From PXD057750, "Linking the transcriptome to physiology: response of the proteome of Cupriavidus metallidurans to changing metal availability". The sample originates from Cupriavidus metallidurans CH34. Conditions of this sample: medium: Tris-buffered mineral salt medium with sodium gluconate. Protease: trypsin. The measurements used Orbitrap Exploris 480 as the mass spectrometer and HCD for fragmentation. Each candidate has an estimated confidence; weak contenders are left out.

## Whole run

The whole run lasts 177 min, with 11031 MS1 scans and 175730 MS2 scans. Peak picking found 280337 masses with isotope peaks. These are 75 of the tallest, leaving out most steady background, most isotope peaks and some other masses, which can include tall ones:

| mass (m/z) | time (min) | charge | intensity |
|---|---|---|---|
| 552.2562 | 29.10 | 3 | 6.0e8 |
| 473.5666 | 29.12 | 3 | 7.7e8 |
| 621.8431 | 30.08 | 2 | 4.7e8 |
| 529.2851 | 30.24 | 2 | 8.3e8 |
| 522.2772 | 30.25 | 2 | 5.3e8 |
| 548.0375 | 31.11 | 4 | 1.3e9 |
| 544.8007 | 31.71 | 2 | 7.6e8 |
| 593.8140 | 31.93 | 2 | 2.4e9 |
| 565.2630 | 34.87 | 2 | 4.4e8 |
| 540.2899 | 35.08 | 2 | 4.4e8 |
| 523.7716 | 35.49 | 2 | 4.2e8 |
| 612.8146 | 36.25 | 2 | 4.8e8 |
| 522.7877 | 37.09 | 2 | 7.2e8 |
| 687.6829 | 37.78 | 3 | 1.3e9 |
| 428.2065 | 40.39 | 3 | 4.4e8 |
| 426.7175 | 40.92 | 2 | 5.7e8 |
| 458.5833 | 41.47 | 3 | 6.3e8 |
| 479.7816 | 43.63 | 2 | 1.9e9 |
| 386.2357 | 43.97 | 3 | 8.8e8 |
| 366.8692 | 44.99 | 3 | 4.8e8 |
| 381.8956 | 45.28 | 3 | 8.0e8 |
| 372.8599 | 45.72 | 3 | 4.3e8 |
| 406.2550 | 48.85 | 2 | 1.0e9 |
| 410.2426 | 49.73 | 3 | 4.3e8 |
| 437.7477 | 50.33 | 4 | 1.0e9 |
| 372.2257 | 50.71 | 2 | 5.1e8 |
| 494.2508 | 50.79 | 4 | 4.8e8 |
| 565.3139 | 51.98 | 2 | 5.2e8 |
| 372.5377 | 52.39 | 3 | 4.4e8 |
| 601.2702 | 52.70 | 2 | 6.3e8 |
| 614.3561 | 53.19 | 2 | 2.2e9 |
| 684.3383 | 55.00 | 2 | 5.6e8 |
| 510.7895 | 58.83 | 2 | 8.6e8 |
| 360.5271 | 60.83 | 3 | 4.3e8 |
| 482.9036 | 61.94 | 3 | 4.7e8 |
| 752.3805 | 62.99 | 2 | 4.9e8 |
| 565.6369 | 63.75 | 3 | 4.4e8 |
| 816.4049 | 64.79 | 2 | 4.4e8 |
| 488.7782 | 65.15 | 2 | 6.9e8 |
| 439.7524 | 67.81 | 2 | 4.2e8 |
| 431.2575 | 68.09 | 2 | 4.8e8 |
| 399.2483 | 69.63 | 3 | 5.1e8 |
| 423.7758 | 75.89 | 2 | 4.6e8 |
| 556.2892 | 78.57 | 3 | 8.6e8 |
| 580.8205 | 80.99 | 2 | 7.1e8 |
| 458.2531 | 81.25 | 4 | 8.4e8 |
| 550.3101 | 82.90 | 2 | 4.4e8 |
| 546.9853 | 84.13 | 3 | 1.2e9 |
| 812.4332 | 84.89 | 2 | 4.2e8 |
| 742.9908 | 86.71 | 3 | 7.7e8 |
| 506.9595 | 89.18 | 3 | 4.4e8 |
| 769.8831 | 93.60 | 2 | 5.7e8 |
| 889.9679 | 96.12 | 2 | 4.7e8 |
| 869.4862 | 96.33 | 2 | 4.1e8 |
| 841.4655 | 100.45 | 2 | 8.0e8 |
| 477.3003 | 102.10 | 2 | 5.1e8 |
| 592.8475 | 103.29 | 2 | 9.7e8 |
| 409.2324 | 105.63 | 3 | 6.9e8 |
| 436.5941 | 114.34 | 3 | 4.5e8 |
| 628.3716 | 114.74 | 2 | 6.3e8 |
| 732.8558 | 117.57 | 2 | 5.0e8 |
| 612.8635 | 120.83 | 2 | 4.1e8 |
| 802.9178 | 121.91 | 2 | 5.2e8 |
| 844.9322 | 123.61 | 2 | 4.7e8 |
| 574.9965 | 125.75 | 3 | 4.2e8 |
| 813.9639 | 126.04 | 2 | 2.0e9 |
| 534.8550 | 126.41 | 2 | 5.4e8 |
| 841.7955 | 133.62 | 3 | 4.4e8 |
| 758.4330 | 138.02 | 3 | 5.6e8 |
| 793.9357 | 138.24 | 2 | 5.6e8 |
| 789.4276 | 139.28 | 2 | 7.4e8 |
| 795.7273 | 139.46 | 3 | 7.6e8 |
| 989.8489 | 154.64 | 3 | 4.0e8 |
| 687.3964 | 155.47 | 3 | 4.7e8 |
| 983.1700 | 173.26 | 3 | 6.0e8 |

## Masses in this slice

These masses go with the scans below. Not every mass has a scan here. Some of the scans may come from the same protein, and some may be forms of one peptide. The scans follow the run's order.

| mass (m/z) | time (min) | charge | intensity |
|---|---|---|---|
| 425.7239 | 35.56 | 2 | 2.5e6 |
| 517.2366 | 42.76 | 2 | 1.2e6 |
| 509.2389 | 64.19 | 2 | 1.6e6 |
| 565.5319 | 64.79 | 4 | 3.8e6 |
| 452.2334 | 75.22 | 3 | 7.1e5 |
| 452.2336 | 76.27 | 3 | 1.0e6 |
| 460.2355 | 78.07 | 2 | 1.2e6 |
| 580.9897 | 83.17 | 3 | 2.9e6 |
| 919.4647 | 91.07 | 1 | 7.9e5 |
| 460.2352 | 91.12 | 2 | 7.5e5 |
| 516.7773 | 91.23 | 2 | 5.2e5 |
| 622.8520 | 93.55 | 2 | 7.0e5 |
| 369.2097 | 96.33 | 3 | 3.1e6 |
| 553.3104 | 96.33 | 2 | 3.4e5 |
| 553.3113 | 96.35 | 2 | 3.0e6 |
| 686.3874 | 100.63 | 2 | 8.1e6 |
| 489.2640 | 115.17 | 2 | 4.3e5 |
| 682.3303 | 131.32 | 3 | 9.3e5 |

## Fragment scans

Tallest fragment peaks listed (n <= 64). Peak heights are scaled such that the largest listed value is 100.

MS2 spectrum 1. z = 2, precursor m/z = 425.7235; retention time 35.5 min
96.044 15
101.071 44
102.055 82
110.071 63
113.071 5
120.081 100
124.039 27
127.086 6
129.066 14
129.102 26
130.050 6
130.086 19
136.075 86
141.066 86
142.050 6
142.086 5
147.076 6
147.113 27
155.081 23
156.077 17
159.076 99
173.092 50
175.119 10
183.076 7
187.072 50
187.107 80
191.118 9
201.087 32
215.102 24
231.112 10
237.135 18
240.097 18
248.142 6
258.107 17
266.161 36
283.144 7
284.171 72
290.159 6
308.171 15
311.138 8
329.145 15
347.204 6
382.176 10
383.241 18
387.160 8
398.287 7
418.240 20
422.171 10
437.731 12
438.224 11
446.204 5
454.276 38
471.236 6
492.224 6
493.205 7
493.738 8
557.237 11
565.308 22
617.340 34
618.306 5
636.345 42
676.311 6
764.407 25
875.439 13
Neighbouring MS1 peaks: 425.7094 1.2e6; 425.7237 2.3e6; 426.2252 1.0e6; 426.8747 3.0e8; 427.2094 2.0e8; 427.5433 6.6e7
Call: DVAFATAR
Confidence: 99%
Source protein: Carboxymuconolactone decarboxylase-like domain-containing protein (Rmet_3440, Q1LHR4)
Explained peaks:
m/z 120.081: Imm-F
m/z 175.119: y(1)
m/z 187.107: a(2)
m/z 215.102: b(2)
m/z 347.204: y(3)
m/z 418.240: y(4)
m/z 565.308: y(5)
m/z 636.345: y(6)

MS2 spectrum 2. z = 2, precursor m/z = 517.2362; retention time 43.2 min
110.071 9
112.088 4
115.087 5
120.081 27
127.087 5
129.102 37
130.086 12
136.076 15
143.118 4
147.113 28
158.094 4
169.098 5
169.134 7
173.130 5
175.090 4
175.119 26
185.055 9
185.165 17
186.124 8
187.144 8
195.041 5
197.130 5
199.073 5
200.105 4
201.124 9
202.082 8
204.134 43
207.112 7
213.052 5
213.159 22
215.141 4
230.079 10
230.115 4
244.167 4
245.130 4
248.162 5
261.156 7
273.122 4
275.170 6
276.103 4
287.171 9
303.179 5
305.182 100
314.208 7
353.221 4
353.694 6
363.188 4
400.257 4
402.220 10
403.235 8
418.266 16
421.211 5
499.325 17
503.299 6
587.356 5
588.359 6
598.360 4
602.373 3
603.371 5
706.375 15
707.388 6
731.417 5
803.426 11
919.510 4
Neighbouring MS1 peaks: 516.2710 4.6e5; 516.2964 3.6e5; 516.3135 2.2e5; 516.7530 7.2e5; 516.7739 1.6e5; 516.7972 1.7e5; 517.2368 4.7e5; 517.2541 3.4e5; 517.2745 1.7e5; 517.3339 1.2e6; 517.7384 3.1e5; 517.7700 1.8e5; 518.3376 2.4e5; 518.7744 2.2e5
Call: M[Oxidation]DFQTFTK
Confidence: 90%
Source protein: Carboxymuconolactone decarboxylase-like domain-containing protein (Rmet_3440, Q1LHR4)
Explained peaks:
m/z 120.081: Imm-F
m/z 129.102: y(1)-18
m/z 130.086: y(1)-17
m/z 147.113: y(1)
m/z 199.073: b(2)-64
m/z 248.162: y(2)

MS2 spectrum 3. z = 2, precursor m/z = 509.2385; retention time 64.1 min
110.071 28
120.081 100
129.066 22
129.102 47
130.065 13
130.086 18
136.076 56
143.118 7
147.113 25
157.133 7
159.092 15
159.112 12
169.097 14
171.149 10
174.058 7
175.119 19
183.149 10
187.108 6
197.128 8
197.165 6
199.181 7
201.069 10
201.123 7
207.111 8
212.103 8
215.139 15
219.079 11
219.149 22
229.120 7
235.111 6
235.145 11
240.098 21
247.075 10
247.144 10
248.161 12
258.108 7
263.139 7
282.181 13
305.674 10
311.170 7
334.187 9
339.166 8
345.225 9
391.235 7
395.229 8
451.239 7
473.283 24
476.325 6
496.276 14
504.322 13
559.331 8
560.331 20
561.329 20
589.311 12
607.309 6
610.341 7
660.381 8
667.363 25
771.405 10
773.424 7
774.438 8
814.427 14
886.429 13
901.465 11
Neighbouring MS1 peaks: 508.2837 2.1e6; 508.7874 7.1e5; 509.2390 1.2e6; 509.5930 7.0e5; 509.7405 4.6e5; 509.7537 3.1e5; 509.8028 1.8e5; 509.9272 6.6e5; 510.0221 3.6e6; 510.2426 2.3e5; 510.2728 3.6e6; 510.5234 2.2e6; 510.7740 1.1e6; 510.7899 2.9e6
Call: MDFQTFTK
Confidence: 99%
Source protein: Carboxymuconolactone decarboxylase-like domain-containing protein (Rmet_3440, Q1LHR4)
Explained peaks:
m/z 120.081: Imm-F
m/z 129.102: y(1)-18
m/z 130.086: y(1)-17
m/z 147.113: y(1)
m/z 219.079: a(2)
m/z 247.075: b(2)
m/z 248.161: y(2)
m/z 395.229: y(3)
m/z 496.276: y(4)
m/z 607.309: y(5)-17
m/z 771.405: y(6)
m/z 886.429: y(7)
Probably mixed in: KVYLINQNYSFGHQVAR [z=4] - y(1) 175.119, y(3) 345.225, b(3) 391.235, y(4) 473.283, b(4) 504.322, y(5) 610.341, y(6) 667.363, y(7) 814.427, y(8) 901.465

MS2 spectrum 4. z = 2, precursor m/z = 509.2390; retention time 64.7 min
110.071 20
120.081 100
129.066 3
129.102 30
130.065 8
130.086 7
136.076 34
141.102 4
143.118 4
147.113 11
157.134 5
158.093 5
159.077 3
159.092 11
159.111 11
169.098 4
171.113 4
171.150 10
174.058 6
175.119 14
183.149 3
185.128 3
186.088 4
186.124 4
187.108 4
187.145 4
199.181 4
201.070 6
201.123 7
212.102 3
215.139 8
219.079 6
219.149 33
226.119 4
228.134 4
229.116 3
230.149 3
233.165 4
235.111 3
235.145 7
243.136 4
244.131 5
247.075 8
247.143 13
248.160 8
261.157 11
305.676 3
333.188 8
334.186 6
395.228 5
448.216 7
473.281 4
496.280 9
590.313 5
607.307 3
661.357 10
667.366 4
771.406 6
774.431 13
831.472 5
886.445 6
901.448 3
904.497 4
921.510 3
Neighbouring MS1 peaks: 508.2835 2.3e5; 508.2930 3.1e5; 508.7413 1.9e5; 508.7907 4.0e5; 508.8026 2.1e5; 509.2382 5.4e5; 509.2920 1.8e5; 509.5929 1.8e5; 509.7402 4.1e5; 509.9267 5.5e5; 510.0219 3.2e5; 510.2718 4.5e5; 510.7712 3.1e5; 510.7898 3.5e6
The same precursor as scan 3. Shared peaks include scan 3's b(2), y(1), y(2), y(3), y(4), y(6) and y(7).
Call: MDFQTFTK
Confidence: 99%
Source protein: Carboxymuconolactone decarboxylase-like domain-containing protein (Rmet_3440, Q1LHR4)
Explained peaks:
m/z 120.081: Imm-F
m/z 129.102: y(1)-18
m/z 130.086: y(1)-17
m/z 147.113: y(1)
m/z 219.079: a(2)
m/z 230.149: y(2)-18
m/z 247.075: b(2)
m/z 248.160: y(2)
m/z 395.228: y(3)
m/z 496.280: y(4)
m/z 607.307: y(5)-17
m/z 771.406: y(6)
m/z 886.445: y(7)

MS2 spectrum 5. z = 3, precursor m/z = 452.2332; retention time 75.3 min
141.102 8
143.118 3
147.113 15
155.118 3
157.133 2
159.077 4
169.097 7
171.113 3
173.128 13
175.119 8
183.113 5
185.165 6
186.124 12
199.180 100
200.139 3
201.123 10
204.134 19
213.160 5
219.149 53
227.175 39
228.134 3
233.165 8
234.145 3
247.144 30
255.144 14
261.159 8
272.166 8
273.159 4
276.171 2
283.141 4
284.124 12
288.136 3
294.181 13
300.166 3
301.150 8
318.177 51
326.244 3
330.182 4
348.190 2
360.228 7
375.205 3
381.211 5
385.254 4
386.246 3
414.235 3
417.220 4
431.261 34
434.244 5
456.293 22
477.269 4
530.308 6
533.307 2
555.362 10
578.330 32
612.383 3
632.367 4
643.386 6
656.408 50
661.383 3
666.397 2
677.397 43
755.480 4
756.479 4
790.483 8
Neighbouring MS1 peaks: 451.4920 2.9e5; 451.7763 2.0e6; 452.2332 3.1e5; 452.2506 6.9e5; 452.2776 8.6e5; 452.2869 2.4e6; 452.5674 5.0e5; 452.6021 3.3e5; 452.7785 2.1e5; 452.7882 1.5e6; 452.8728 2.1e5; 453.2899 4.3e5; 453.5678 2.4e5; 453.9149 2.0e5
Call: not identified
A peptide near this m/z would explain some peaks: FVTVALPR [z=2] - y(1) 175.119, b(2) 247.144, b(3) 348.190, y(3) 385.254, y(4) 456.293, y(5) 555.362, y(6) 656.408, y(7) 755.480

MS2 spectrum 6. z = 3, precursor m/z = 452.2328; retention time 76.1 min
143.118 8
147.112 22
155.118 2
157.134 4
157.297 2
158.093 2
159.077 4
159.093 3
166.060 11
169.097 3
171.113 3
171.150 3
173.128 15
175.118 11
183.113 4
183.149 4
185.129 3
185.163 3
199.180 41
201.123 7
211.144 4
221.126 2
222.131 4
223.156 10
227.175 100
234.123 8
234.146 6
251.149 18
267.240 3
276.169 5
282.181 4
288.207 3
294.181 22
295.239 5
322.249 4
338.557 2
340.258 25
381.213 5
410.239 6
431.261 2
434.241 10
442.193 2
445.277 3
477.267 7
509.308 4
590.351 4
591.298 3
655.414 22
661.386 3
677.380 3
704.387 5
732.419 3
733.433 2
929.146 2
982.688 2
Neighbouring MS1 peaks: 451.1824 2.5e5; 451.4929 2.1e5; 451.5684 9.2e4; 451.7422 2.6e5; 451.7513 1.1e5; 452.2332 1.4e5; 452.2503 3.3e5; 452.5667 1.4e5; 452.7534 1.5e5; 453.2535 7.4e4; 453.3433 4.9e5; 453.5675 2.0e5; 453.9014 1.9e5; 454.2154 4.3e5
Call: SASDVYAALSGVSK
Confidence: 90%
Source protein: Carboxymuconolactone decarboxylase-like domain-containing protein (Rmet_3440, Q1LHR4)
Explained peaks:
m/z 147.112: y(1)
m/z 159.077: b(2)
m/z 234.146: y(2)
m/z 442.193: b(5)-18
m/z 477.267: y(5)
m/z 590.351: y(6)
m/z 661.386: y(7)
m/z 732.419: y(8)

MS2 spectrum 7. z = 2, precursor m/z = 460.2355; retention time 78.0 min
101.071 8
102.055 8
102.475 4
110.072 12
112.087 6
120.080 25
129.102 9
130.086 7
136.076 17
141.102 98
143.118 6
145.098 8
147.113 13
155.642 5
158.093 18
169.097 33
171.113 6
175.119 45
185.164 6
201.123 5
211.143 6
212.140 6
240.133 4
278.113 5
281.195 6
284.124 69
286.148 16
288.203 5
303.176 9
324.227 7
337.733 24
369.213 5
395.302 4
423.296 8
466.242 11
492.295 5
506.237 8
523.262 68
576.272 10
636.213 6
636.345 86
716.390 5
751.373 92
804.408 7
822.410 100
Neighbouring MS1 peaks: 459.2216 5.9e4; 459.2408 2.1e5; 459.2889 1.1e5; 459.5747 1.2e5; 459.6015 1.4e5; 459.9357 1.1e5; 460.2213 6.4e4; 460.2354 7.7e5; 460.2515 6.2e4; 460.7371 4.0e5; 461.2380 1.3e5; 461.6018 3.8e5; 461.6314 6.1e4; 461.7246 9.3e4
Call: PADLGYGAR
Confidence: 99%
Source protein: Peptidyl-prolyl cis-trans isomerase (fbp, Q1LQ78)
Explained peaks:
m/z 112.087: Imm-R-17
m/z 136.076: Imm-Y
m/z 141.102: a(2)
m/z 143.118: int LG-28
m/z 158.093: y(1)-17
m/z 169.097: b(2)
m/z 171.113: int LG
m/z 175.119: y(1)
m/z 278.113: int GYG
m/z 284.124: b(3)
m/z 286.148: y(3)-17
m/z 303.176: y(3)
m/z 466.242: y(4)
m/z 506.237: y(5)-17
m/z 523.262: y(5)
m/z 636.345: y(6)
m/z 751.373: y(7)
m/z 822.410: y(8)

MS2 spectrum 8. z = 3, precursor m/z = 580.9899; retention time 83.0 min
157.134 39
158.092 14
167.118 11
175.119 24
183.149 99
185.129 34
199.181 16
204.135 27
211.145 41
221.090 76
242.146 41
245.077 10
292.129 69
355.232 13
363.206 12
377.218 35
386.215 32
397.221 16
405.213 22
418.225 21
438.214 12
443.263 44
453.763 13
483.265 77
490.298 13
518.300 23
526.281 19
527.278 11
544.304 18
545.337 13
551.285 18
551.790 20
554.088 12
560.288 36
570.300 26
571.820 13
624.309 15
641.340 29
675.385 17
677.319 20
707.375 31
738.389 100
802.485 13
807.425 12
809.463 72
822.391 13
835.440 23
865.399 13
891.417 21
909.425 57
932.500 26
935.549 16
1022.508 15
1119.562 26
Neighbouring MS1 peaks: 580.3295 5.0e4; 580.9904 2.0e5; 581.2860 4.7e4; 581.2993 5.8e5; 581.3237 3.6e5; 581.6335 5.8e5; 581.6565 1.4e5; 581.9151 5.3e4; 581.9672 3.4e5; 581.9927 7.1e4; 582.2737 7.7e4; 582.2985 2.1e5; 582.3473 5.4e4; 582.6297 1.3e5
Call: IAVGLHFAPPPASPGGRP
Confidence: 90%
Source protein: Carboxymuconolactone decarboxylase-like domain-containing protein (Rmet_3440, Q1LHR4)
Explained peaks:
m/z 157.134: a(2)
m/z 167.118: b(2)-18
m/z 185.129: b(2)
m/z 363.206: int APPP
m/z 386.215: y(4)
m/z 418.225: y(9)^2
m/z 453.763: b(9)^2
m/z 483.265: y(5)
m/z 570.300: y(6)
m/z 624.309: y(7)-17
m/z 641.340: y(7)
m/z 738.389: y(8)
m/z 809.463: b(8)
m/z 835.440: y(9)
m/z 932.500: y(10)

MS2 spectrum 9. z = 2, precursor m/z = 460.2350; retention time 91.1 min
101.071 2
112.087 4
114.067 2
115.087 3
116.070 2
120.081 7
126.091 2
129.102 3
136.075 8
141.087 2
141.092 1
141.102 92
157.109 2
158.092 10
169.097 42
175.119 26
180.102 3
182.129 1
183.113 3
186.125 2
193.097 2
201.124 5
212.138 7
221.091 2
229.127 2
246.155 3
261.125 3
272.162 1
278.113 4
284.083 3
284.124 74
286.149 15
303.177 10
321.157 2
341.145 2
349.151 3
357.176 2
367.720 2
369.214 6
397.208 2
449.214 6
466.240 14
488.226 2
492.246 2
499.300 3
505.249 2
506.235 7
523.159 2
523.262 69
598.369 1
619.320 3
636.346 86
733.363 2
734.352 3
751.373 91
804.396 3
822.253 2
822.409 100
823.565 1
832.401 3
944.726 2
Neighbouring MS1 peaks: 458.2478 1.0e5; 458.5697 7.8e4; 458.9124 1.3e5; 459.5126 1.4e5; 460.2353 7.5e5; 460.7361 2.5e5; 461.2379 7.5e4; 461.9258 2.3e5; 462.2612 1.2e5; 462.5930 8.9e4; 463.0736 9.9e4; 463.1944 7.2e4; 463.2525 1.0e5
The same precursor as scan 7, but 13 min later. Shared peaks include scan 7's b(3), y(1), y(3), y(4), y(5), y(6), y(7) and y(8).
Call: PADLGYGAR
Confidence: 99%
Source protein: Peptidyl-prolyl cis-trans isomerase (fbp, Q1LQ78)
Explained peaks:
m/z 112.087: Imm-R-17
m/z 136.075: Imm-Y
m/z 141.102: a(2)
m/z 157.109: y(1)-18
m/z 158.092: y(1)-17
m/z 169.097: b(2)
m/z 175.119: y(1)
m/z 193.097: int GY-28
m/z 221.091: int GY
m/z 229.127: y(2)-17
m/z 246.155: y(2)
m/z 278.113: int GYG
m/z 284.124: b(3)
m/z 286.149: y(3)-17
m/z 303.177: y(3)
m/z 349.151: int GYGA
m/z 357.176: int ADLG
m/z 369.214: a(4)
m/z 397.208: b(4)
m/z 449.214: y(4)-17
m/z 466.240: y(4)
m/z 506.235: y(5)-17
m/z 523.262: y(5)
m/z 619.320: y(6)-17
m/z 636.346: y(6)
m/z 733.363: y(7)-18
m/z 734.352: y(7)-17
m/z 751.373: y(7)
m/z 804.396: y(8)-18
m/z 822.409: y(8)

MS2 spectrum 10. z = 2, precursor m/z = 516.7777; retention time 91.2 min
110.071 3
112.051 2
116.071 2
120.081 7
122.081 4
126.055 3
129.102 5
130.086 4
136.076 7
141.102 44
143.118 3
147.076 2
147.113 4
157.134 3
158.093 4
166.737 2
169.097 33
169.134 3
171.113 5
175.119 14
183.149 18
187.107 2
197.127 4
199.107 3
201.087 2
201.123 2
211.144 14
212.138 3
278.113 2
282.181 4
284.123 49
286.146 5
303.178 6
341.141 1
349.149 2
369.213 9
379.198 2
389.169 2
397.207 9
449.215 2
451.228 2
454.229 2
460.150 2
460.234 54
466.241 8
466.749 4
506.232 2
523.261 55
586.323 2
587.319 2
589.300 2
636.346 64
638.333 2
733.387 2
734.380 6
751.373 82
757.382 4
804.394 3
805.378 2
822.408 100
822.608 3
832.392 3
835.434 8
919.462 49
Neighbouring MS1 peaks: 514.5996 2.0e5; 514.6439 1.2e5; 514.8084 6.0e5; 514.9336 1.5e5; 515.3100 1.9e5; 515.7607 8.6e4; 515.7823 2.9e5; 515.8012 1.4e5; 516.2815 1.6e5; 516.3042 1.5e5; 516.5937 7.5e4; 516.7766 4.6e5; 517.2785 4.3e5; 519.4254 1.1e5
Compared with scan 7, this peptide measures about 113.08 Da heavier. Shared peaks include that scan's y(1), y(3), y(4), y(5), y(6), y(7) and y(8). Moved by the same mass: that scan's b(2) to 282.181 (b(3) here), b(3) to 397.207 (b(4) here).
Call: IPADLGYGAR
Confidence: 99%
Source protein: Peptidyl-prolyl cis-trans isomerase (fbp, Q1LQ78)
Explained peaks:
m/z 136.076: Imm-Y
m/z 141.102: int PA-28
m/z 143.118: int LG-28
m/z 158.093: y(1)-17
m/z 169.097: int PA
m/z 171.113: int LG
m/z 175.119: y(1)
m/z 183.149: a(2)
m/z 211.144: b(2)
m/z 278.113: int GYG
m/z 282.181: b(3)
m/z 284.123: int PAD
m/z 303.178: y(3)
m/z 349.149: int GYGA
m/z 369.213: a(4)
m/z 379.198: b(4)-18
m/z 397.207: b(4)
m/z 449.215: y(4)-17
m/z 451.228: y(9)-18^2
m/z 454.229: int PADLG
m/z 460.234: y(9)^2
m/z 466.241: y(4)
m/z 506.232: y(5)-17
m/z 523.261: y(5)
m/z 636.346: y(6)
m/z 751.373: y(7)
m/z 804.394: y(8)-18
m/z 805.378: y(8)-17
m/z 822.408: y(8)
m/z 919.462: y(9)

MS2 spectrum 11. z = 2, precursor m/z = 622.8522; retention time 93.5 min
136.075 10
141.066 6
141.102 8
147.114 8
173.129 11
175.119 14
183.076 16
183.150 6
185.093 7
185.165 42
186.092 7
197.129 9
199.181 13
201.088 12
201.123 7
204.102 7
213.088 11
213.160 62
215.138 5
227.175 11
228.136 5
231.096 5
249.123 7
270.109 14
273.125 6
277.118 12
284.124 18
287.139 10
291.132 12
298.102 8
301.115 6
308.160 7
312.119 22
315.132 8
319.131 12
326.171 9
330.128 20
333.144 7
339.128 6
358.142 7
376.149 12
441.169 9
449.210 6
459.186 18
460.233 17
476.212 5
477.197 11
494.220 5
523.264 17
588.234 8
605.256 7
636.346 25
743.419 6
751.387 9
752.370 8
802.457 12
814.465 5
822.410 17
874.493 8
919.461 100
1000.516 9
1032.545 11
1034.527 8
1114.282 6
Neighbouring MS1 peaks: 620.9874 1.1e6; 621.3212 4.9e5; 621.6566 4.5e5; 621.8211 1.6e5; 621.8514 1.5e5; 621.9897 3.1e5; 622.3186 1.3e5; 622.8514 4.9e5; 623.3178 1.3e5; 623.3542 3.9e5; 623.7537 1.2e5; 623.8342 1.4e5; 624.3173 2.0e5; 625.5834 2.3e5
Relative to scan 10, this peptide measures about 212.15 Da heavier. Recurring here: scan 10's y(1), y(5), y(6), y(8), y(9) and y(9)^2.
Call: LVIPADLGYGAR
Confidence: 99%
Source protein: Peptidyl-prolyl cis-trans isomerase (fbp, Q1LQ78)
Explained peaks:
m/z 136.075: Imm-Y
m/z 175.119: y(1)
m/z 185.165: a(2)
m/z 213.160: b(2)
m/z 284.124: int PAD
m/z 449.210: y(4)-17
m/z 460.233: y(9)^2
m/z 523.264: y(5)
m/z 636.346: y(6)
m/z 822.410: y(8)
m/z 919.461: y(9)
m/z 1032.545: y(10)

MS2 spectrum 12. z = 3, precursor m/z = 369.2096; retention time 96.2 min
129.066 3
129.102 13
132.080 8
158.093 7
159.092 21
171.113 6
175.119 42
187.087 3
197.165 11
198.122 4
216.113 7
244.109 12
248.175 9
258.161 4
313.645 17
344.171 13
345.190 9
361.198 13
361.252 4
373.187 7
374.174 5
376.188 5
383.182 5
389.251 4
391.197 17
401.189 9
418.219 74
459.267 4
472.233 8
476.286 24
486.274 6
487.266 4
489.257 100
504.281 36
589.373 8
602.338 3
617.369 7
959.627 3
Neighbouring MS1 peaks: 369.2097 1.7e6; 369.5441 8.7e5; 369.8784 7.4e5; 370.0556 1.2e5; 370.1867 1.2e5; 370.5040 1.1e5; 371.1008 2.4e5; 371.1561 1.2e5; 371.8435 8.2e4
Call: KFDLLAGWR
Confidence: 99%
Source protein: Carboxymuconolactone decarboxylase-like domain-containing protein (Rmet_3440, Q1LHR4)
Explained peaks:
m/z 129.066: int AG
m/z 158.093: y(1)-17
m/z 159.092: Imm-W
m/z 175.119: y(1)
m/z 216.113: int GW-28
m/z 244.109: int GW
m/z 248.175: a(2)
m/z 258.161: b(2)-18
m/z 344.171: y(2)-17
m/z 361.198: y(2)
m/z 373.187: b(3)-18
m/z 374.174: b(3)-17
m/z 376.188: int FDL
m/z 391.197: b(3)
m/z 401.189: y(3)-17
m/z 418.219: y(3)
m/z 472.233: y(4)-17
m/z 476.286: a(4)
m/z 486.274: b(4)-18
m/z 489.257: y(4)
m/z 504.281: b(4)
m/z 589.373: a(5)
m/z 602.338: y(5)
m/z 617.369: b(5)

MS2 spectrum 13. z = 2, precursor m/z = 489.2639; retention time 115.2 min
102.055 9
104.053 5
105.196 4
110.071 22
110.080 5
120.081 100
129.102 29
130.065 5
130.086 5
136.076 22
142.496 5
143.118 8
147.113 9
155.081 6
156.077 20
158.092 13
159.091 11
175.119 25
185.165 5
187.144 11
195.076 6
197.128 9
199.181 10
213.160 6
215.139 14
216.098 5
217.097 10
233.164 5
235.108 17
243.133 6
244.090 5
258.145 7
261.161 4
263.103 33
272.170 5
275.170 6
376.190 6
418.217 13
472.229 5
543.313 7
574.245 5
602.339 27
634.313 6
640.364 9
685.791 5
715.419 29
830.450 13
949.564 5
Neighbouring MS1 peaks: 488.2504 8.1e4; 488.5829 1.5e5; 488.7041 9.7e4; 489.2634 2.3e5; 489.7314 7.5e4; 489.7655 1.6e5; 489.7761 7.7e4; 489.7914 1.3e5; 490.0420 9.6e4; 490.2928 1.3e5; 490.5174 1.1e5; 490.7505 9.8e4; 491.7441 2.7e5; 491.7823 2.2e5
Relative to scan 12, this peptide measures about 128.09 Da lighter. Recurring here: scan 12's y(1), y(3) and y(5). Moved by the same mass: scan 12's b(3) to 263.103 (b(2) here), b(4) to 376.190 (b(3) here).
Call: FDLLAGWR
Confidence: 99%
Source protein: Carboxymuconolactone decarboxylase-like domain-containing protein (Rmet_3440, Q1LHR4)
Explained peaks:
m/z 120.081: Imm-F
m/z 158.092: y(1)-17
m/z 159.091: Imm-W
m/z 175.119: y(1)
m/z 235.108: a(2)
m/z 263.103: b(2)
m/z 376.190: b(3)
m/z 418.217: y(3)
m/z 472.229: y(4)-17
m/z 602.339: y(5)
m/z 715.419: y(6)
m/z 830.450: y(7)

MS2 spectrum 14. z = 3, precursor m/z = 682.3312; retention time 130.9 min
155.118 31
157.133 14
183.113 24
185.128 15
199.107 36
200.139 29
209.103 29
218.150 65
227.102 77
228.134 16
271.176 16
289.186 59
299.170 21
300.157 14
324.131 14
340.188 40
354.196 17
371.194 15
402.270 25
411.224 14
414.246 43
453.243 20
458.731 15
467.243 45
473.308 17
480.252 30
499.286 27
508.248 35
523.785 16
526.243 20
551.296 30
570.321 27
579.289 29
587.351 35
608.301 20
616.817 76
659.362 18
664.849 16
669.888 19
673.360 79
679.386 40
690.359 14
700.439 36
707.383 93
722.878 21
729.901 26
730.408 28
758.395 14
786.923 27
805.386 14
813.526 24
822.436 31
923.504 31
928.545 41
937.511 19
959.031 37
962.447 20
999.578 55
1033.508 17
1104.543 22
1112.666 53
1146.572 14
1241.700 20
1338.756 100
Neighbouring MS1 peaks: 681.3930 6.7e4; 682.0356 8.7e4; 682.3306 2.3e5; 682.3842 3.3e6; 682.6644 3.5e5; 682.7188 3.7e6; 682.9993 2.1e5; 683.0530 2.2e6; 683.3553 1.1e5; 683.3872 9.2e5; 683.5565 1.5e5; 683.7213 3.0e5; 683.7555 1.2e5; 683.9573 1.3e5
Call: EAAALGWAEALTSMNDPAAR
Confidence: 60%
Source protein: Carboxymuconolactone decarboxylase-like domain-containing protein (Rmet_3440, Q1LHR4), if the peptide is right
Explained peaks:
m/z 414.246: y(4)
m/z 962.447: y(9)
m/z 1146.572: y(11)

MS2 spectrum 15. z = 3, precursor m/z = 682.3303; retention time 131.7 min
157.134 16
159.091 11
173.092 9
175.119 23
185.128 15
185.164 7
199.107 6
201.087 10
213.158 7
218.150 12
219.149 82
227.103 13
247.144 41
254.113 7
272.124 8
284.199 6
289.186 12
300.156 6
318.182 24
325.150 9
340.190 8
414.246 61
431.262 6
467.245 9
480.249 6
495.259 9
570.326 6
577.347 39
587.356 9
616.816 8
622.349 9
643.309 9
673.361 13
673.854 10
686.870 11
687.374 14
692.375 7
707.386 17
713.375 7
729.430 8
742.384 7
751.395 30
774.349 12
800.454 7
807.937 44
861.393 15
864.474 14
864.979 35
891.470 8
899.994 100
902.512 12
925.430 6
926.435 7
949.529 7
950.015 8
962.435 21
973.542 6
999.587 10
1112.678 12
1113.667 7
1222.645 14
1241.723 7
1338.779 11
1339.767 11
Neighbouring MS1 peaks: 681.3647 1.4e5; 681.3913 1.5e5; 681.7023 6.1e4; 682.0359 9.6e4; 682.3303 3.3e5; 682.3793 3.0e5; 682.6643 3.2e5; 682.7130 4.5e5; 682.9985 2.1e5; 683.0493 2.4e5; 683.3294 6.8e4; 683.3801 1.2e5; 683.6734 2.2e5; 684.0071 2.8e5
Call: EAAALGWAEALTSMNDPAAR
Confidence: 90%
Source protein: Carboxymuconolactone decarboxylase-like domain-containing protein (Rmet_3440, Q1LHR4)
Explained peaks:
m/z 159.091: Imm-W
m/z 173.092: a(2)
m/z 175.119: y(1)
m/z 201.087: b(2)
m/z 254.113: b(3)-18
m/z 272.124: b(3)
m/z 325.150: b(4)-18
m/z 414.246: y(4)
m/z 495.259: b(6)-18
m/z 643.309: y(6)
m/z 774.349: y(7)
m/z 861.393: y(8)
m/z 962.435: y(9)
Probably mixed in: FVALLEENRAPLDLAAFR [z=3] - b(2) 247.144, b(3) 318.182, b(4) 431.262, y(5) 577.347, y(6) 692.375, y(8) 902.512, y(9) 973.542

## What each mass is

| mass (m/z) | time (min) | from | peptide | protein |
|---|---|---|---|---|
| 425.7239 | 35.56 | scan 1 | DVAFATAR | Carboxymuconolactone decarboxylase-like domain-containing protein (Q1LHR4) |
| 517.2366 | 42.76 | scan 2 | M[Oxidation]DFQTFTK | Carboxymuconolactone decarboxylase-like domain-containing protein (Q1LHR4) |
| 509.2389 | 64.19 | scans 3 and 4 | MDFQTFTK | Carboxymuconolactone decarboxylase-like domain-containing protein (Q1LHR4) |
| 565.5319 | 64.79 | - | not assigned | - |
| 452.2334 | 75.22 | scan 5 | not assigned | - |
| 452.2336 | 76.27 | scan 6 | SASDVYAALSGVSK | Carboxymuconolactone decarboxylase-like domain-containing protein (Q1LHR4) |
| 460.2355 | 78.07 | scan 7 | PADLGYGAR | fbp |
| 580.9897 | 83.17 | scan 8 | IAVGLHFAPPPASPGGRP | Carboxymuconolactone decarboxylase-like domain-containing protein (Q1LHR4) |
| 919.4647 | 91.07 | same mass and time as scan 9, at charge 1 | PADLGYGAR | fbp |
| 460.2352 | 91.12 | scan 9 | PADLGYGAR | fbp |
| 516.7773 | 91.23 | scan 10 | IPADLGYGAR | fbp |
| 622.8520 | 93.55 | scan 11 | LVIPADLGYGAR | fbp |
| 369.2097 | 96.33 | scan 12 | KFDLLAGWR | Carboxymuconolactone decarboxylase-like domain-containing protein (Q1LHR4) |
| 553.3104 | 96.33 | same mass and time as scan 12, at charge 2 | KFDLLAGWR | Carboxymuconolactone decarboxylase-like domain-containing protein (Q1LHR4) |
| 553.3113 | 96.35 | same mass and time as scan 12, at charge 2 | KFDLLAGWR | Carboxymuconolactone decarboxylase-like domain-containing protein (Q1LHR4) |
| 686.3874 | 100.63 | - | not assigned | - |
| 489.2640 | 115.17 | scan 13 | FDLLAGWR | Carboxymuconolactone decarboxylase-like domain-containing protein (Q1LHR4) |
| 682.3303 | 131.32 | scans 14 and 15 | EAAALGWAEALTSMNDPAAR | Carboxymuconolactone decarboxylase-like domain-containing protein (Q1LHR4) |

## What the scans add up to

- Scans 1, 2, 3, 4, 6, 8, 12, 13 and 15: 7 peptides of Carboxymuconolactone decarboxylase-like domain-containing protein (Rmet_3440, Q1LHR4). These scans cover residues 1-22, 67-75, 84-111 and 135-152 of its 152 residues. Scan 14 may belong here too.
- Scans 7, 9, 10 and 11: 3 peptides of Peptidyl-prolyl cis-trans isomerase (fbp, Q1LQ78). These scans cover residues 83-94 of its 115 residues.